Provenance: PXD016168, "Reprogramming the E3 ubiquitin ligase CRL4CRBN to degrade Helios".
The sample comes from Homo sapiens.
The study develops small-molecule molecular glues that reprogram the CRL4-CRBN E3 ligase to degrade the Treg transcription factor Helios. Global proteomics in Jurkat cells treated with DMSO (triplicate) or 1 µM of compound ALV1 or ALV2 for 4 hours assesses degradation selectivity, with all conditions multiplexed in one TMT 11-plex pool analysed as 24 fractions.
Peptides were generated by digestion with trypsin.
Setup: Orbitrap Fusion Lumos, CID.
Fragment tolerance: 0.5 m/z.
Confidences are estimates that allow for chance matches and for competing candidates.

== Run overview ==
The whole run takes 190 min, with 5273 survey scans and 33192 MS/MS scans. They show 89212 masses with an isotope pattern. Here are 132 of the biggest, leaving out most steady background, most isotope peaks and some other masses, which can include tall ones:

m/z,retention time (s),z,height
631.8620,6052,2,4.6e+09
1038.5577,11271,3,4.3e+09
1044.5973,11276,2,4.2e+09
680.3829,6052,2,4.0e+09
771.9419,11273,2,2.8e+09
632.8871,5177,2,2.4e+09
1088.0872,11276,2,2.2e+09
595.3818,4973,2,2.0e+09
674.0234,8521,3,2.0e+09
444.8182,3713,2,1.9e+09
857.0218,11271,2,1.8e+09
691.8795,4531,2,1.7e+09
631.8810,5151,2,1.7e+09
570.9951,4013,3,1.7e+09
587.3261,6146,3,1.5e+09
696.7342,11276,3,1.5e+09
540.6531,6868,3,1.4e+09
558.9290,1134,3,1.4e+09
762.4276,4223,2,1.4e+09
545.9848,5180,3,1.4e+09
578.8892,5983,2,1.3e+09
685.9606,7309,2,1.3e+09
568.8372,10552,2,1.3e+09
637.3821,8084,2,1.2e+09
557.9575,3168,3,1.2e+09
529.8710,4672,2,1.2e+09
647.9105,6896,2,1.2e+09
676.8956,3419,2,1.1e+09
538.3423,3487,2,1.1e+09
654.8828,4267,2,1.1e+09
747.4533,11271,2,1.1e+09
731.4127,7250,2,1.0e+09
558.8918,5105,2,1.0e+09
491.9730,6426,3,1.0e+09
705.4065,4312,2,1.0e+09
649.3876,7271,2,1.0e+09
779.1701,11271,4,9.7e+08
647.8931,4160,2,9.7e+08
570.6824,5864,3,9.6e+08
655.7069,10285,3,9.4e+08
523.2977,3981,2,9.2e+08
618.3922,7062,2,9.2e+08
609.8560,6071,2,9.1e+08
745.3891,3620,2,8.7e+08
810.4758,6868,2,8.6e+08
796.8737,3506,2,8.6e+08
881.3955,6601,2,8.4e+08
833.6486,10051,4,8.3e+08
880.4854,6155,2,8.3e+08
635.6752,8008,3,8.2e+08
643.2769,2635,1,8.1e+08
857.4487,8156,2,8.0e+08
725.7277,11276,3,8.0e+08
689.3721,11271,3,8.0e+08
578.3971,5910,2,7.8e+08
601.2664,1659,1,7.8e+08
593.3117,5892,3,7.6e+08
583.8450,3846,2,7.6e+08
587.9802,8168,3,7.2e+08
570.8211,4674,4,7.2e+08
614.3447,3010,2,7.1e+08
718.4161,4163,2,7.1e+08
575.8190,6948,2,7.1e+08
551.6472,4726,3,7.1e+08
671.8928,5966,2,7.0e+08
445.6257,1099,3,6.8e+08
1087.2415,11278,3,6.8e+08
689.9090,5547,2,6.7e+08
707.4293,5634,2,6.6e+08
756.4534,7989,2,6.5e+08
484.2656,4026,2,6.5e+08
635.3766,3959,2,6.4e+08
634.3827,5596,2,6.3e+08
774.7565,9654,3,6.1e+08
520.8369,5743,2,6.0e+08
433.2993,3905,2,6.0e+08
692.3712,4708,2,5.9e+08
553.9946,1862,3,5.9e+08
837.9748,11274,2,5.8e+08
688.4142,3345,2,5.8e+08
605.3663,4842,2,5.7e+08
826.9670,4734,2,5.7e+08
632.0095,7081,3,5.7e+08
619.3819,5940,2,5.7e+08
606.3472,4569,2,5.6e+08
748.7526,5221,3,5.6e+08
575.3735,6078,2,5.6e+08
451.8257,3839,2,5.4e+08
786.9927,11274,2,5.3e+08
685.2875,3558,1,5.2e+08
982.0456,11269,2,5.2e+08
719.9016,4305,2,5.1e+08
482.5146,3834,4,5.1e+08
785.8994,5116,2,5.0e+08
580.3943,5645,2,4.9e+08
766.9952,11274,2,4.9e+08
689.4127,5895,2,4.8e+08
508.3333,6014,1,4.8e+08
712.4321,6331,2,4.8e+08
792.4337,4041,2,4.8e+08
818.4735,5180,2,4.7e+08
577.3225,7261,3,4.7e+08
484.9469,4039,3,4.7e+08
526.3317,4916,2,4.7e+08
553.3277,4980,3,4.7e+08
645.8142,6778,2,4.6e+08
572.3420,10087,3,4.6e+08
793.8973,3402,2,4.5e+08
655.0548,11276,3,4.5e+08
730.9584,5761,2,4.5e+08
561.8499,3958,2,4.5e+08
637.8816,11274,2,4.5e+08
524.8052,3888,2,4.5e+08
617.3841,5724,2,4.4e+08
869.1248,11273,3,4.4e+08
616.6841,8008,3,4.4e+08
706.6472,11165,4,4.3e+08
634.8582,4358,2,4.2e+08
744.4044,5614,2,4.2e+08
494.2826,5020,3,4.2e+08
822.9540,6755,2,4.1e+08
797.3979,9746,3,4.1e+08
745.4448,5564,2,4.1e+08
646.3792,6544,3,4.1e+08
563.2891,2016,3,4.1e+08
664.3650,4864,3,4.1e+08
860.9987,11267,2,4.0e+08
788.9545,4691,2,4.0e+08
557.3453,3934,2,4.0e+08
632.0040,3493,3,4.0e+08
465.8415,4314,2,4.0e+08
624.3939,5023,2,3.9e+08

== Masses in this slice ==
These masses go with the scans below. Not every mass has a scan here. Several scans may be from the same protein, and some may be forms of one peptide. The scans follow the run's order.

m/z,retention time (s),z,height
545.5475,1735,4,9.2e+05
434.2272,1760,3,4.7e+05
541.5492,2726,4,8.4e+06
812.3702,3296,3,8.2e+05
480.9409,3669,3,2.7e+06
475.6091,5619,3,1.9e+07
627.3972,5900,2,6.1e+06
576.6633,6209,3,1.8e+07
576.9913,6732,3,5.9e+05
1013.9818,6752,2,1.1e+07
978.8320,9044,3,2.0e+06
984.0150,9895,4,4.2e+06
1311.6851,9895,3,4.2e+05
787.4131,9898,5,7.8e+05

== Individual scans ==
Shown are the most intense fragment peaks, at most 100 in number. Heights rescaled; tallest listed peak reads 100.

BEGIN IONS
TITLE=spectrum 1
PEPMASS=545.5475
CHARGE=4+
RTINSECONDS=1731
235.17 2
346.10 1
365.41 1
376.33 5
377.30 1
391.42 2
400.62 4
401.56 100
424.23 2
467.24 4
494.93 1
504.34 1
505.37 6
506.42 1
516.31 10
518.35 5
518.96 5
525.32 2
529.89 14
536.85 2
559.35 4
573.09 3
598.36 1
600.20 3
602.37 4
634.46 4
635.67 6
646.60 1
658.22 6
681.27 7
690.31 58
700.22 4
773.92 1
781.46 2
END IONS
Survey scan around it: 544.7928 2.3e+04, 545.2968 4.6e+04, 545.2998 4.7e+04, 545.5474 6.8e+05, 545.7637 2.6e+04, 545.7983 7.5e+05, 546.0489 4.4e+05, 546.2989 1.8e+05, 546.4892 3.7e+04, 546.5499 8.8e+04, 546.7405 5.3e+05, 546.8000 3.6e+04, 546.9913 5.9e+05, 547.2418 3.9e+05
Peptide call: [TMT6plex]-VK[TMT6plex]DPHYAEM[Oxidation]EEK[TMT6plex] - 99%
Protein: Chromodomain-helicase-DNA-binding protein 3 (CHD3, Q12873)
Assignments: {"376.33": "y1+", "505.37": "y2+", "634.46": "y3+", "573.09": "y7++", "690.31": "y9++", "401.56": "b3++", "518.35": "b5++", "600.20": "b6++", "635.67": "b7++", "700.22": "b8++", "516.31": "b9+++", "377.30": "y1+ 13C", "506.42": "y2+ 13C"}

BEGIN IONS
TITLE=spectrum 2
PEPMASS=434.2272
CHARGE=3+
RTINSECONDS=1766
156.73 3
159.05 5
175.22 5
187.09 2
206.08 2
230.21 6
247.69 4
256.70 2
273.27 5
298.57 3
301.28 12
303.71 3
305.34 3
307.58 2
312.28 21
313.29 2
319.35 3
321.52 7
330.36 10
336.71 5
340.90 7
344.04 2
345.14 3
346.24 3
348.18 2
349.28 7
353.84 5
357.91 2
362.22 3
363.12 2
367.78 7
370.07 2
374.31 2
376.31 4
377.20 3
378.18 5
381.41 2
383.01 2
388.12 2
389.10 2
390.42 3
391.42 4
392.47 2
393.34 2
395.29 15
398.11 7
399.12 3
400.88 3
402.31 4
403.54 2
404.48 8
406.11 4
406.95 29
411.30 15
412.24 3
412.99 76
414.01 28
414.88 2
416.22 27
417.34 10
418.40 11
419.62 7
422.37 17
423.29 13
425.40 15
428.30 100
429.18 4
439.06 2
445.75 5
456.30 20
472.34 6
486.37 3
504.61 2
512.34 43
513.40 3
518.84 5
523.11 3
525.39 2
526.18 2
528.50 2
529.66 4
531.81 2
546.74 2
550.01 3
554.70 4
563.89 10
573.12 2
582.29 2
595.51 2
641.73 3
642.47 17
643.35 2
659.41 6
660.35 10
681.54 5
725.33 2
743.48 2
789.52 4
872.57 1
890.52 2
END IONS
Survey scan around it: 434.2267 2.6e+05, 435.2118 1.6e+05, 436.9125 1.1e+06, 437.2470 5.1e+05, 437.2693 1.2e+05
Peptide call: [TMT6plex]-PEWM[Oxidation]TVHR - 99%
Protein: Chromodomain-helicase-DNA-binding protein 3 (CHD3, Q12873)
Assignments: {"175.22": "y1+", "312.28": "y2+", "411.30": "y3+", "512.34": "y4+", "659.41": "y5+", "330.36": "y5++", "456.30": "b2+", "642.47": "b3+", "789.52": "b4+", "395.29": "b4++", "890.52": "b5+", "563.89": "b7++", "159.05": "imm. W", "412.24": "y3+ 13C", "513.40": "y4+ 13C", "643.35": "b3+ 13C"}

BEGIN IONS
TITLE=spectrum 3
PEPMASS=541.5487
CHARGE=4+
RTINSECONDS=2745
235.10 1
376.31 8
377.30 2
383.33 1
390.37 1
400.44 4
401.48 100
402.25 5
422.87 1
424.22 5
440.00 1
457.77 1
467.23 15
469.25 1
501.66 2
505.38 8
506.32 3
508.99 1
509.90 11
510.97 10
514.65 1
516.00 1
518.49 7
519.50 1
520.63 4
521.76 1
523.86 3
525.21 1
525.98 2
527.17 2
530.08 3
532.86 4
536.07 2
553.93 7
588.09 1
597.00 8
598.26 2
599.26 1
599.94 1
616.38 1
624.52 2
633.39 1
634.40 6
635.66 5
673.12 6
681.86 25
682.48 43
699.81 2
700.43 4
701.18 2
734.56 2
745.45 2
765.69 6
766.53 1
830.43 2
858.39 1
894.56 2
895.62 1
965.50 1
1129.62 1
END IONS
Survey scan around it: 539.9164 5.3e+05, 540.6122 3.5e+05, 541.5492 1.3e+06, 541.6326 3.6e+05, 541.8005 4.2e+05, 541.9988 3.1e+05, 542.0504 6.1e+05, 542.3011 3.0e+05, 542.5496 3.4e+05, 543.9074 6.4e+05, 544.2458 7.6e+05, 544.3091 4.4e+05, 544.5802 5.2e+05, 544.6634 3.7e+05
Compared with scan 1, the neutral mass is about 16.00 Da lighter. The peaks in common include scan 1's b3++, b5++, b7++, b8++, y1+, y2+ and y3+. Shifted by that mass, divided by the ion's charge: that scan's y9++ to 681.86.
Peptide call: [TMT6plex]-VK[TMT6plex]DPHYAEMEEK[TMT6plex] - 99%
Protein: Chromodomain-helicase-DNA-binding protein 3 (CHD3, Q12873)
Assignments: {"376.31": "y1+", "505.38": "y2+", "634.40": "y3+", "681.86": "y9++", "401.48": "b3++", "518.49": "b5++", "400.44": "b6+++", "635.66": "b7++", "699.81": "b8++", "467.23": "b8+++", "377.30": "y1+ 13C", "506.32": "y2+ 13C"}

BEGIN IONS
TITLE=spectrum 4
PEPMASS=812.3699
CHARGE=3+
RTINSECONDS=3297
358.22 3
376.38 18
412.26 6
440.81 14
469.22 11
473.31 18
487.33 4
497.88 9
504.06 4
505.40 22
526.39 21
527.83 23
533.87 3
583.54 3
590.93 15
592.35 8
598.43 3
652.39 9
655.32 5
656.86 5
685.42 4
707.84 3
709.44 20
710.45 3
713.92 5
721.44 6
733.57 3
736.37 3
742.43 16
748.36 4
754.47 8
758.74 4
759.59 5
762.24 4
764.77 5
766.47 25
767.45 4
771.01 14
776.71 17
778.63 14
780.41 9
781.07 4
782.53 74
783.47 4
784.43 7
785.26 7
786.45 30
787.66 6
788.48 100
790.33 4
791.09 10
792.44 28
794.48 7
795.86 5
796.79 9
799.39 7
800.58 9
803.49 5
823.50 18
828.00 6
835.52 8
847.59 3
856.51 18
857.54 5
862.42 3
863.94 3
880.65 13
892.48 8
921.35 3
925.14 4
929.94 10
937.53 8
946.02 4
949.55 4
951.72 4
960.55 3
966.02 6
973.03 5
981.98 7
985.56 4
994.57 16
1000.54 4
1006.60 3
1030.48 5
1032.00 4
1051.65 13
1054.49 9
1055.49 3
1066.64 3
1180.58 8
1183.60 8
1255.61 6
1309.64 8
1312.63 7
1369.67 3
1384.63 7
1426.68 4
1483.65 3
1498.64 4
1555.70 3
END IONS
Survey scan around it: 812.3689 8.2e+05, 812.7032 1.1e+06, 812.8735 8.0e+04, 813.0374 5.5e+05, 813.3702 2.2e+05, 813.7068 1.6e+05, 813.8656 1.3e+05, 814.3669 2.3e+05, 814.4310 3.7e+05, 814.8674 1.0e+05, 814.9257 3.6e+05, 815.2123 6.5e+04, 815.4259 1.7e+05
Peptide call: [TMT6plex]-VDSDSDSDSEDDIN[Deamidated]SVM[Oxidation]K[TMT6plex] as its M+2 isotope - 25%; else [TMT6plex]-VDSDSDSDSEDDINSVM[Oxidation]K[TMT6plex] as its M+3 isotope - 5%
Protein: Nipped-B-like protein (NIPBL, Q6KC79), if the peptide is right
Assignments for the first candidate: {"376.38": "y1+", "709.44": "y4+", "937.53": "y6+", "469.22": "y6++", "1498.64": "y11+", "505.40": "y2-H2O+", "710.45": "y4+ 13C"}

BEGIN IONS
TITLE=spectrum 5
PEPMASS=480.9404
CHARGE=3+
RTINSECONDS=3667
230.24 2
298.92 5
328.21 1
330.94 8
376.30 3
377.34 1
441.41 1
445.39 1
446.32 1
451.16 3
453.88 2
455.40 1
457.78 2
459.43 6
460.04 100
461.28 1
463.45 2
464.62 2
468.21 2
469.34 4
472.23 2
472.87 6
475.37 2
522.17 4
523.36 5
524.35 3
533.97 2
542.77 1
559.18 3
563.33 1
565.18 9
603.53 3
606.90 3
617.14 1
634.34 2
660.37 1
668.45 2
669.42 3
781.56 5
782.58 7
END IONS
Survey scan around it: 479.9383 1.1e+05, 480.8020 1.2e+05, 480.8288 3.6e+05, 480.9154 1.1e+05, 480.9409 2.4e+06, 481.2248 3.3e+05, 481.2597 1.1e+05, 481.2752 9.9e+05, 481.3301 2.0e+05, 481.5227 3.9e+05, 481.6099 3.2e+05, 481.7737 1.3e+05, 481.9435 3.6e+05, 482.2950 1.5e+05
Peptide call: [TMT6plex]-YAGFIHM[Oxidation]K[TMT6plex] - 95%
Protein: Nipped-B-like protein (NIPBL, Q6KC79)
Assignments: {"376.30": "y1+", "523.36": "y2+", "330.94": "y3++", "668.45": "b4+", "781.56": "b5+", "460.04": "b6++"}

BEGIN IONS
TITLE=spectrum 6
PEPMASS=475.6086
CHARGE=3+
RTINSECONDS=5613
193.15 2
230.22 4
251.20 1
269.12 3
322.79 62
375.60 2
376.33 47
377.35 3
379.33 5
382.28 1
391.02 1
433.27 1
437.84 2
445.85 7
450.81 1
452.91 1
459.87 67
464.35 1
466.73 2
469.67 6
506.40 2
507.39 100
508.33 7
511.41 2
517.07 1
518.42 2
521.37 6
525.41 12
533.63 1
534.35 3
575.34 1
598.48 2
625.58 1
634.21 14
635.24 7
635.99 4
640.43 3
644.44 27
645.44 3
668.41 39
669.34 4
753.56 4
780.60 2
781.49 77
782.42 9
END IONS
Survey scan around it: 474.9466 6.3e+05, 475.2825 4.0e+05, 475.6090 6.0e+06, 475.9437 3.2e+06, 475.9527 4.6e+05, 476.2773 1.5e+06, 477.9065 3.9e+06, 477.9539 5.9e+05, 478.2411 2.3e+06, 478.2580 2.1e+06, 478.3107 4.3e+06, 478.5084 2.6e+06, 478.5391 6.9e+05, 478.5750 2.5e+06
Compared with scan 5, the neutral mass is about 16.00 Da lighter. The peaks in common include that scan's b4+, b5+, b6++ and y1+. Shifted by that mass, divided by the ion's charge: that scan's y2+ to 507.39, y3++ to 322.79.
Peptide call: [TMT6plex]-YAGFIHMK[TMT6plex] - 99%
Protein: Nipped-B-like protein (NIPBL, Q6KC79)
Assignments: {"376.33": "y1+", "507.39": "y2+", "644.44": "y3+", "322.79": "y3++", "379.33": "y4++", "521.37": "b3+", "668.41": "b4+", "781.49": "b5+", "459.87": "b6++", "525.41": "b7++", "377.35": "y1+ 13C", "508.33": "y2+ 13C", "645.44": "y3+ 13C", "669.34": "b4+ 13C", "782.42": "b5+ 13C"}

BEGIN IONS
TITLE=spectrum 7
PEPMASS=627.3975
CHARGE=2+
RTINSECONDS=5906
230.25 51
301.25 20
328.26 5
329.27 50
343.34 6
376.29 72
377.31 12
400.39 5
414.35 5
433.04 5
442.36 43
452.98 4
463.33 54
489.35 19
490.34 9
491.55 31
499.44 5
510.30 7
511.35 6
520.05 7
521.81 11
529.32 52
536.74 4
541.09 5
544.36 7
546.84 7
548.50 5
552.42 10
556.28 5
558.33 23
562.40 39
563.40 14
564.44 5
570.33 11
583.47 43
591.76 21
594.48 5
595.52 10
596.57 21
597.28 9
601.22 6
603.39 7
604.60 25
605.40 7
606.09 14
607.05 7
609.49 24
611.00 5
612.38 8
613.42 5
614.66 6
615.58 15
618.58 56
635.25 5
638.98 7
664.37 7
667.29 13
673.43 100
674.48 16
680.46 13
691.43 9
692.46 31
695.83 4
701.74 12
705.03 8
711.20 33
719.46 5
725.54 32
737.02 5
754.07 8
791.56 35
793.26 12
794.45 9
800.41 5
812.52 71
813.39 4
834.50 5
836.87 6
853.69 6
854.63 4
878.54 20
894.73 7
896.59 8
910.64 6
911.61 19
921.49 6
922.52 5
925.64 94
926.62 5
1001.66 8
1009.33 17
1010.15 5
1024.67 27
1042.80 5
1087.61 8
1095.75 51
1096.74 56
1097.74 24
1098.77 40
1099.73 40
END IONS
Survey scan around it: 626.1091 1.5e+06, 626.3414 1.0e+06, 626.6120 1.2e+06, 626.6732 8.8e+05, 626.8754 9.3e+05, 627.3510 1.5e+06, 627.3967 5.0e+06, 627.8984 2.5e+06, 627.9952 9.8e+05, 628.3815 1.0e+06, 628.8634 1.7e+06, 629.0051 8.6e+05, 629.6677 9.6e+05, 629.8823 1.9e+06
Peptide call: [TMT6plex]-VLSYVSK[TMT6plex] - 99%
Protein: COP9 signalosome complex subunit 1 (GPS1, Q13098)
Assignments: {"376.29": "y1+", "463.33": "y2+", "562.40": "y3+", "725.54": "y4+", "812.52": "y5+", "925.64": "y6+", "329.27": "b1+", "442.36": "b2+", "529.32": "b3+", "692.46": "b4+", "791.56": "b5+", "878.54": "b6+", "544.36": "y3-H2O+", "301.25": "a1+", "414.35": "a2+", "618.58": "prec-H2O++", "377.31": "y1+ 13C", "563.40": "y3+ 13C", "813.39": "y5+ 13C", "926.62": "y6+ 13C"}

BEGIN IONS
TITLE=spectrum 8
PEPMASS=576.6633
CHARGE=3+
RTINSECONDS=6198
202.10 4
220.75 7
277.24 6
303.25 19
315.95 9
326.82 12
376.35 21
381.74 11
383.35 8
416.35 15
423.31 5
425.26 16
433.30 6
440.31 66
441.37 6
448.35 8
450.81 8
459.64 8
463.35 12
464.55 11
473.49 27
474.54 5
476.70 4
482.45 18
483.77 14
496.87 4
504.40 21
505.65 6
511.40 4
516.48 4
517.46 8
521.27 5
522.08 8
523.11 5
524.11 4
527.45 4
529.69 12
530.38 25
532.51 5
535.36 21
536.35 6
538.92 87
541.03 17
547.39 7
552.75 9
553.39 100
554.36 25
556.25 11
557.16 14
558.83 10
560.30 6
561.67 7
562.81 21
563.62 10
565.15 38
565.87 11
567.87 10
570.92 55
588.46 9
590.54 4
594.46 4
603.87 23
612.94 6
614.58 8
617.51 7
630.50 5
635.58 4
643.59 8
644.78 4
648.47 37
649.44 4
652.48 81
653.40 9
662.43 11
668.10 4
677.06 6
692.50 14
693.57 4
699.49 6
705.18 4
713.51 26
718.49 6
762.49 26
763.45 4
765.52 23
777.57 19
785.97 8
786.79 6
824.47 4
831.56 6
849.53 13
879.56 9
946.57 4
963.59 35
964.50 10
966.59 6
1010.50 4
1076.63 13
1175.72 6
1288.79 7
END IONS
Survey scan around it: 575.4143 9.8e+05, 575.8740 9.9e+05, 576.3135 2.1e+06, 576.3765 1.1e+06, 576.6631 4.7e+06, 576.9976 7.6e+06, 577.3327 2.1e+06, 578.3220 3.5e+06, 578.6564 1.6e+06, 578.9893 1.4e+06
Peptide call: [TMT6plex]-AFSLNSNLVLHQR - 99%
Protein: Zinc finger protein with KRAB and SCAN domains 1 (ZKSCAN1, P17029)
Assignments: {"303.25": "y2+", "440.31": "y3+", "220.75": "y3++", "553.39": "y4+", "277.24": "y4++", "652.48": "y5+", "326.82": "y5++", "765.52": "y6+", "383.35": "y6++", "879.56": "y7+", "966.59": "y8+", "483.77": "y8++", "541.03": "y9++", "448.35": "b2+", "535.36": "b3+", "648.47": "b4+", "762.49": "b5+", "849.53": "b6+", "425.26": "b6++", "963.59": "b7+", "482.45": "b7++", "1076.63": "b8+", "538.92": "b8++", "1175.72": "b9+", "1288.79": "b10+", "713.51": "b11++", "777.57": "b12++", "423.31": "y3-NH3+", "517.46": "b3-H2O+", "630.50": "b4-H2O+", "831.56": "b6-H2O+", "416.35": "b6-H2O++", "946.57": "b7-NH3+", "473.49": "b7-H2O++", "588.46": "b9++ or y10-H2O++", "570.92": "prec-H2O+++", "441.37": "y3+ 13C", "554.36": "y4+ 13C", "649.44": "b4+ 13C", "653.40": "y5+ 13C", "763.45": "b5+ 13C", "964.50": "b7+ 13C"}

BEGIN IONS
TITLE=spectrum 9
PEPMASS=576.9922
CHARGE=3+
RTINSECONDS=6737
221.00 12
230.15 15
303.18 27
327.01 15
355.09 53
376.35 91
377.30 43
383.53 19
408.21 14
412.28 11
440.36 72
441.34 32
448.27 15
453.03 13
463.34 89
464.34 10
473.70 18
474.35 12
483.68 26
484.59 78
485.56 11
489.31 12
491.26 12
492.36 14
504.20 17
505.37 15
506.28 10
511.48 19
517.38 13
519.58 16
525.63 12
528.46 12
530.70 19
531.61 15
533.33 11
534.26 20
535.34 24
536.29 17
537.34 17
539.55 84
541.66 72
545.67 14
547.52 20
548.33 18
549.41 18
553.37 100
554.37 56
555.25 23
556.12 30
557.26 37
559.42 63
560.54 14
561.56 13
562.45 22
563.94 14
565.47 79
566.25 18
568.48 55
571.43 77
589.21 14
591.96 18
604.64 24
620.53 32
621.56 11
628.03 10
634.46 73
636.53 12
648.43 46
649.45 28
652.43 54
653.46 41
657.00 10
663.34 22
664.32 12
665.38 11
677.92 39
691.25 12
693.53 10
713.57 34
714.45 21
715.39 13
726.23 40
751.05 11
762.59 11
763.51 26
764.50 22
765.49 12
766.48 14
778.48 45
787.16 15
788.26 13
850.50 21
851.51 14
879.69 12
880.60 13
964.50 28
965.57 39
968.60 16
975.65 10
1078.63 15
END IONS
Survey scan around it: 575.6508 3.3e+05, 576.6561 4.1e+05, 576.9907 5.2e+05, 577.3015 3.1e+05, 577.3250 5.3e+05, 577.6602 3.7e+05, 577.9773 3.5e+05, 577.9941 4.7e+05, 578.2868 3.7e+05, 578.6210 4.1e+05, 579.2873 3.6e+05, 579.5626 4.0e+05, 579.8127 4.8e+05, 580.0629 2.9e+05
Against scan 8, the neutral mass is about 0.99 Da heavier. Shared peaks include that scan's b2+, b4+, y2+, y4+, y5+, y6++ and y7+.
Peptide call: [TMT6plex]-AFSLN[Deamidated]SNLVLHQR - 90%; else [TMT6plex]-AFSLNSN[Deamidated]LVLHQR - 5%
Protein: Zinc finger protein with KRAB and SCAN domains 1 (ZKSCAN1, P17029)
Assignments for the first candidate: {"303.18": "y2+", "553.37": "y4+", "652.43": "y5+", "383.53": "y6++", "879.69": "y7+", "541.66": "y9++", "448.27": "b2+", "648.43": "b4+", "763.51": "b5+", "850.50": "b6+", "964.50": "b7+", "539.55": "b8++", "634.46": "y5-H2O+", "517.38": "b3-H2O+", "440.36": "y3+ or y7++", "535.34": "b3+ or y4-H2O+", "851.51": "b6+ 13C"}

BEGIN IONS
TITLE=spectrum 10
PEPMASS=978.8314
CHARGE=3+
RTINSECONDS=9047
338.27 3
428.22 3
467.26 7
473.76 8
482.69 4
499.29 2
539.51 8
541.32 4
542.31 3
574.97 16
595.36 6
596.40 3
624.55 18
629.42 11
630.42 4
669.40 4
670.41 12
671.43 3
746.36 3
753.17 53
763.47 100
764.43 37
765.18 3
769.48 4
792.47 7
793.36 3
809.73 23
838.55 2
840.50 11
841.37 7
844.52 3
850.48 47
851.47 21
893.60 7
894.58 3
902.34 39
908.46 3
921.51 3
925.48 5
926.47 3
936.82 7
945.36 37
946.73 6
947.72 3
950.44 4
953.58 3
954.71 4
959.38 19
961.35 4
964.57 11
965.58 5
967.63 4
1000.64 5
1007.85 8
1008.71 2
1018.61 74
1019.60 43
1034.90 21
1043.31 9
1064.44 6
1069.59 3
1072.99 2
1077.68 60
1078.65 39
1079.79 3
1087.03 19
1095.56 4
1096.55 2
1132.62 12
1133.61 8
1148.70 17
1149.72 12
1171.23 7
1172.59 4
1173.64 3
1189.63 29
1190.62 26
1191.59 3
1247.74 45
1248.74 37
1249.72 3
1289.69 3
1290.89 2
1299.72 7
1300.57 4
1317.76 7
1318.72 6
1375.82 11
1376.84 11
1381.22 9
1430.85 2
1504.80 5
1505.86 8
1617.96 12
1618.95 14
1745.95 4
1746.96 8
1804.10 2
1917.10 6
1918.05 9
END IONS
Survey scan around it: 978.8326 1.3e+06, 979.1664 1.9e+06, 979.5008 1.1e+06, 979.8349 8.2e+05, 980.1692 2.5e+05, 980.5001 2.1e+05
Peptide call: [TMT6plex]-NEGVYTAIAVQEIQGNPASPAQEYR - 99%
Protein: Proline-serine-threonine phosphatase-interacting protein 1 (PSTPIP1, O43586)
Assignments: {"338.27": "y2+", "467.26": "y3+", "595.36": "y4+", "763.47": "y6+", "850.48": "y7+", "921.51": "y8+", "1018.61": "y9+", "1132.62": "y10+", "1189.63": "y11+", "1317.76": "y12+", "1430.85": "y13+", "844.52": "y15++", "629.42": "b4+", "792.47": "b5+", "893.60": "b6+", "964.57": "b7+", "1077.68": "b8+", "539.51": "b8++", "1148.70": "b9+", "574.97": "b9++", "1247.74": "b10+", "624.55": "b10++", "1375.82": "b11+", "1504.80": "b12+", "753.17": "b12++", "1617.96": "b13+", "809.73": "b13++", "1745.95": "b14+", "902.34": "b15++", "1917.10": "b16+", "959.38": "b16++", "1043.31": "b18++", "1087.03": "b19++", "1000.64": "y9-H2O+", "1172.59": "y11-NH3+", "630.42": "b4+ 13C", "764.43": "y6+ 13C", "793.36": "b5+ 13C", "851.47": "y7+ 13C", "894.58": "b6+ 13C", "965.58": "b7+ 13C", "1019.60": "y9+ 13C", "1078.65": "b8+ 13C", "1133.61": "y10+ 13C", "1149.72": "b9+ 13C", "1173.64": "y11-NH3+ 13C", "1190.62": "y11+ 13C", "1248.74": "b10+ 13C", "1318.72": "y12+ 13C", "1376.84": "b11+ 13C", "1618.95": "b13+ 13C"}

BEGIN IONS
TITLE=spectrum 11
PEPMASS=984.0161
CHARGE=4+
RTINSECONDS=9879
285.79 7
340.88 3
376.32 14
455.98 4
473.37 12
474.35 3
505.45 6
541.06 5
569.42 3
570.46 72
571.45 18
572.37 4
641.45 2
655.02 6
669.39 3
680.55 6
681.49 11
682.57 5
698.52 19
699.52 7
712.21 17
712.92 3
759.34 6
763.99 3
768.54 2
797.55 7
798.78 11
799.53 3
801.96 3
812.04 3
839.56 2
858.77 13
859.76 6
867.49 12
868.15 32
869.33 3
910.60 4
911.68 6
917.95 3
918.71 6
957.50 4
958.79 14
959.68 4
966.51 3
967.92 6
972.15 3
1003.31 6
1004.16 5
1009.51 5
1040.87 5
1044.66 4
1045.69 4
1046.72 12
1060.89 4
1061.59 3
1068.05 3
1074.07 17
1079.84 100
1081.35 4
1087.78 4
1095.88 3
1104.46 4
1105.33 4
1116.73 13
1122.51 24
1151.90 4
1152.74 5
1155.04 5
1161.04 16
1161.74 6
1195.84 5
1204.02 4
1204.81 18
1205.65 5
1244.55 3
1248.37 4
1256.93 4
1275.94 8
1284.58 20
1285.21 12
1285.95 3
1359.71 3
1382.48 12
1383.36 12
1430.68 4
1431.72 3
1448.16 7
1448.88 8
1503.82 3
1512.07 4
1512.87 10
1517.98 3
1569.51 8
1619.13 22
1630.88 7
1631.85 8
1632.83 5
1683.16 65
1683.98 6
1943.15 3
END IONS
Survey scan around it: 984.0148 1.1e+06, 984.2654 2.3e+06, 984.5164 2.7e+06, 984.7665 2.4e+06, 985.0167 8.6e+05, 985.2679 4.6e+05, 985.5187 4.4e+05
Peptide call: [TMT6plex]-NHTGSLAVANNNPTITVADSLSC[Carbamidomethyl]PVMQNVQPPK[TMT6plex] - 99%
Protein: Protein transport protein Sec24B (SEC24B, O95487)
Assignments: {"376.32": "y1+", "473.37": "y2+", "570.46": "y3+", "285.79": "y3++", "698.52": "y4+", "797.55": "y5+", "911.68": "y6+", "763.99": "y11++", "839.56": "b6+", "910.60": "b7+", "1009.51": "b8+", "505.45": "b8++", "655.02": "b11++", "712.21": "b12++", "867.49": "b15++", "917.95": "b16++", "1003.31": "b18++", "1060.89": "b19++", "1161.04": "b21++", "1284.58": "b23++", "1382.48": "b25++", "680.55": "y4-H2O+", "681.49": "y4-NH3+", "958.79": "b17-H2O++", "474.35": "y2+ 13C", "571.45": "y3+ 13C", "682.57": "y4-NH3+ 13C", "699.52": "y4+ 13C"}

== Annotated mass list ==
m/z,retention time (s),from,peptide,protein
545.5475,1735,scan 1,[TMT6plex]-VK[TMT6plex]DPHYAEM[Oxidation]EEK[TMT6plex],CHD3
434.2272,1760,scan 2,[TMT6plex]-PEWM[Oxidation]TVHR,CHD3
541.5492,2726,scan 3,[TMT6plex]-VK[TMT6plex]DPHYAEMEEK[TMT6plex],CHD3
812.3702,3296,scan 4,[TMT6plex]-VDSDSDSDSEDDIN[Deamidated]SVM[Oxidation]K[TMT6plex] as its M+2 isotope (only a guess),"NIPBL, if the peptide is right"
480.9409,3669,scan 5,[TMT6plex]-YAGFIHM[Oxidation]K[TMT6plex],NIPBL
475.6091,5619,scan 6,[TMT6plex]-YAGFIHMK[TMT6plex],NIPBL
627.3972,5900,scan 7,[TMT6plex]-VLSYVSK[TMT6plex],GPS1
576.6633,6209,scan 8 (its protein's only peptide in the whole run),[TMT6plex]-AFSLNSNLVLHQR,ZKSCAN1 (rests on one peptide)
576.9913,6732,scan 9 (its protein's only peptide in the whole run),[TMT6plex]-AFSLN[Deamidated]SNLVLHQR (site uncertain),ZKSCAN1 (rests on one peptide)
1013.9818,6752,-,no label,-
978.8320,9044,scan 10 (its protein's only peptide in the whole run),[TMT6plex]-NEGVYTAIAVQEIQGNPASPAQEYR,PSTPIP1 (rests on one peptide)
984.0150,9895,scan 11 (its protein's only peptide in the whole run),[TMT6plex]-NHTGSLAVANNNPTITVADSLSC[Carbamidomethyl]PVMQNVQPPK[TMT6plex],SEC24B (rests on one peptide)
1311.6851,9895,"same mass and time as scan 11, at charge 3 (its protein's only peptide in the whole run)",[TMT6plex]-NHTGSLAVANNNPTITVADSLSC[Carbamidomethyl]PVMQNVQPPK[TMT6plex],SEC24B (rests on one peptide)
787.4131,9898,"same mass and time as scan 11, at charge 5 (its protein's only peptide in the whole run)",[TMT6plex]-NHTGSLAVANNNPTITVADSLSC[Carbamidomethyl]PVMQNVQPPK[TMT6plex],SEC24B (rests on one peptide)

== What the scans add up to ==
- Scans 1, 2 and 3: 2 peptides of Chromodomain-helicase-DNA-binding protein 3 (CHD3, Q12873). These scans cover residues 609-620 and 628-635 of its 2000 residues.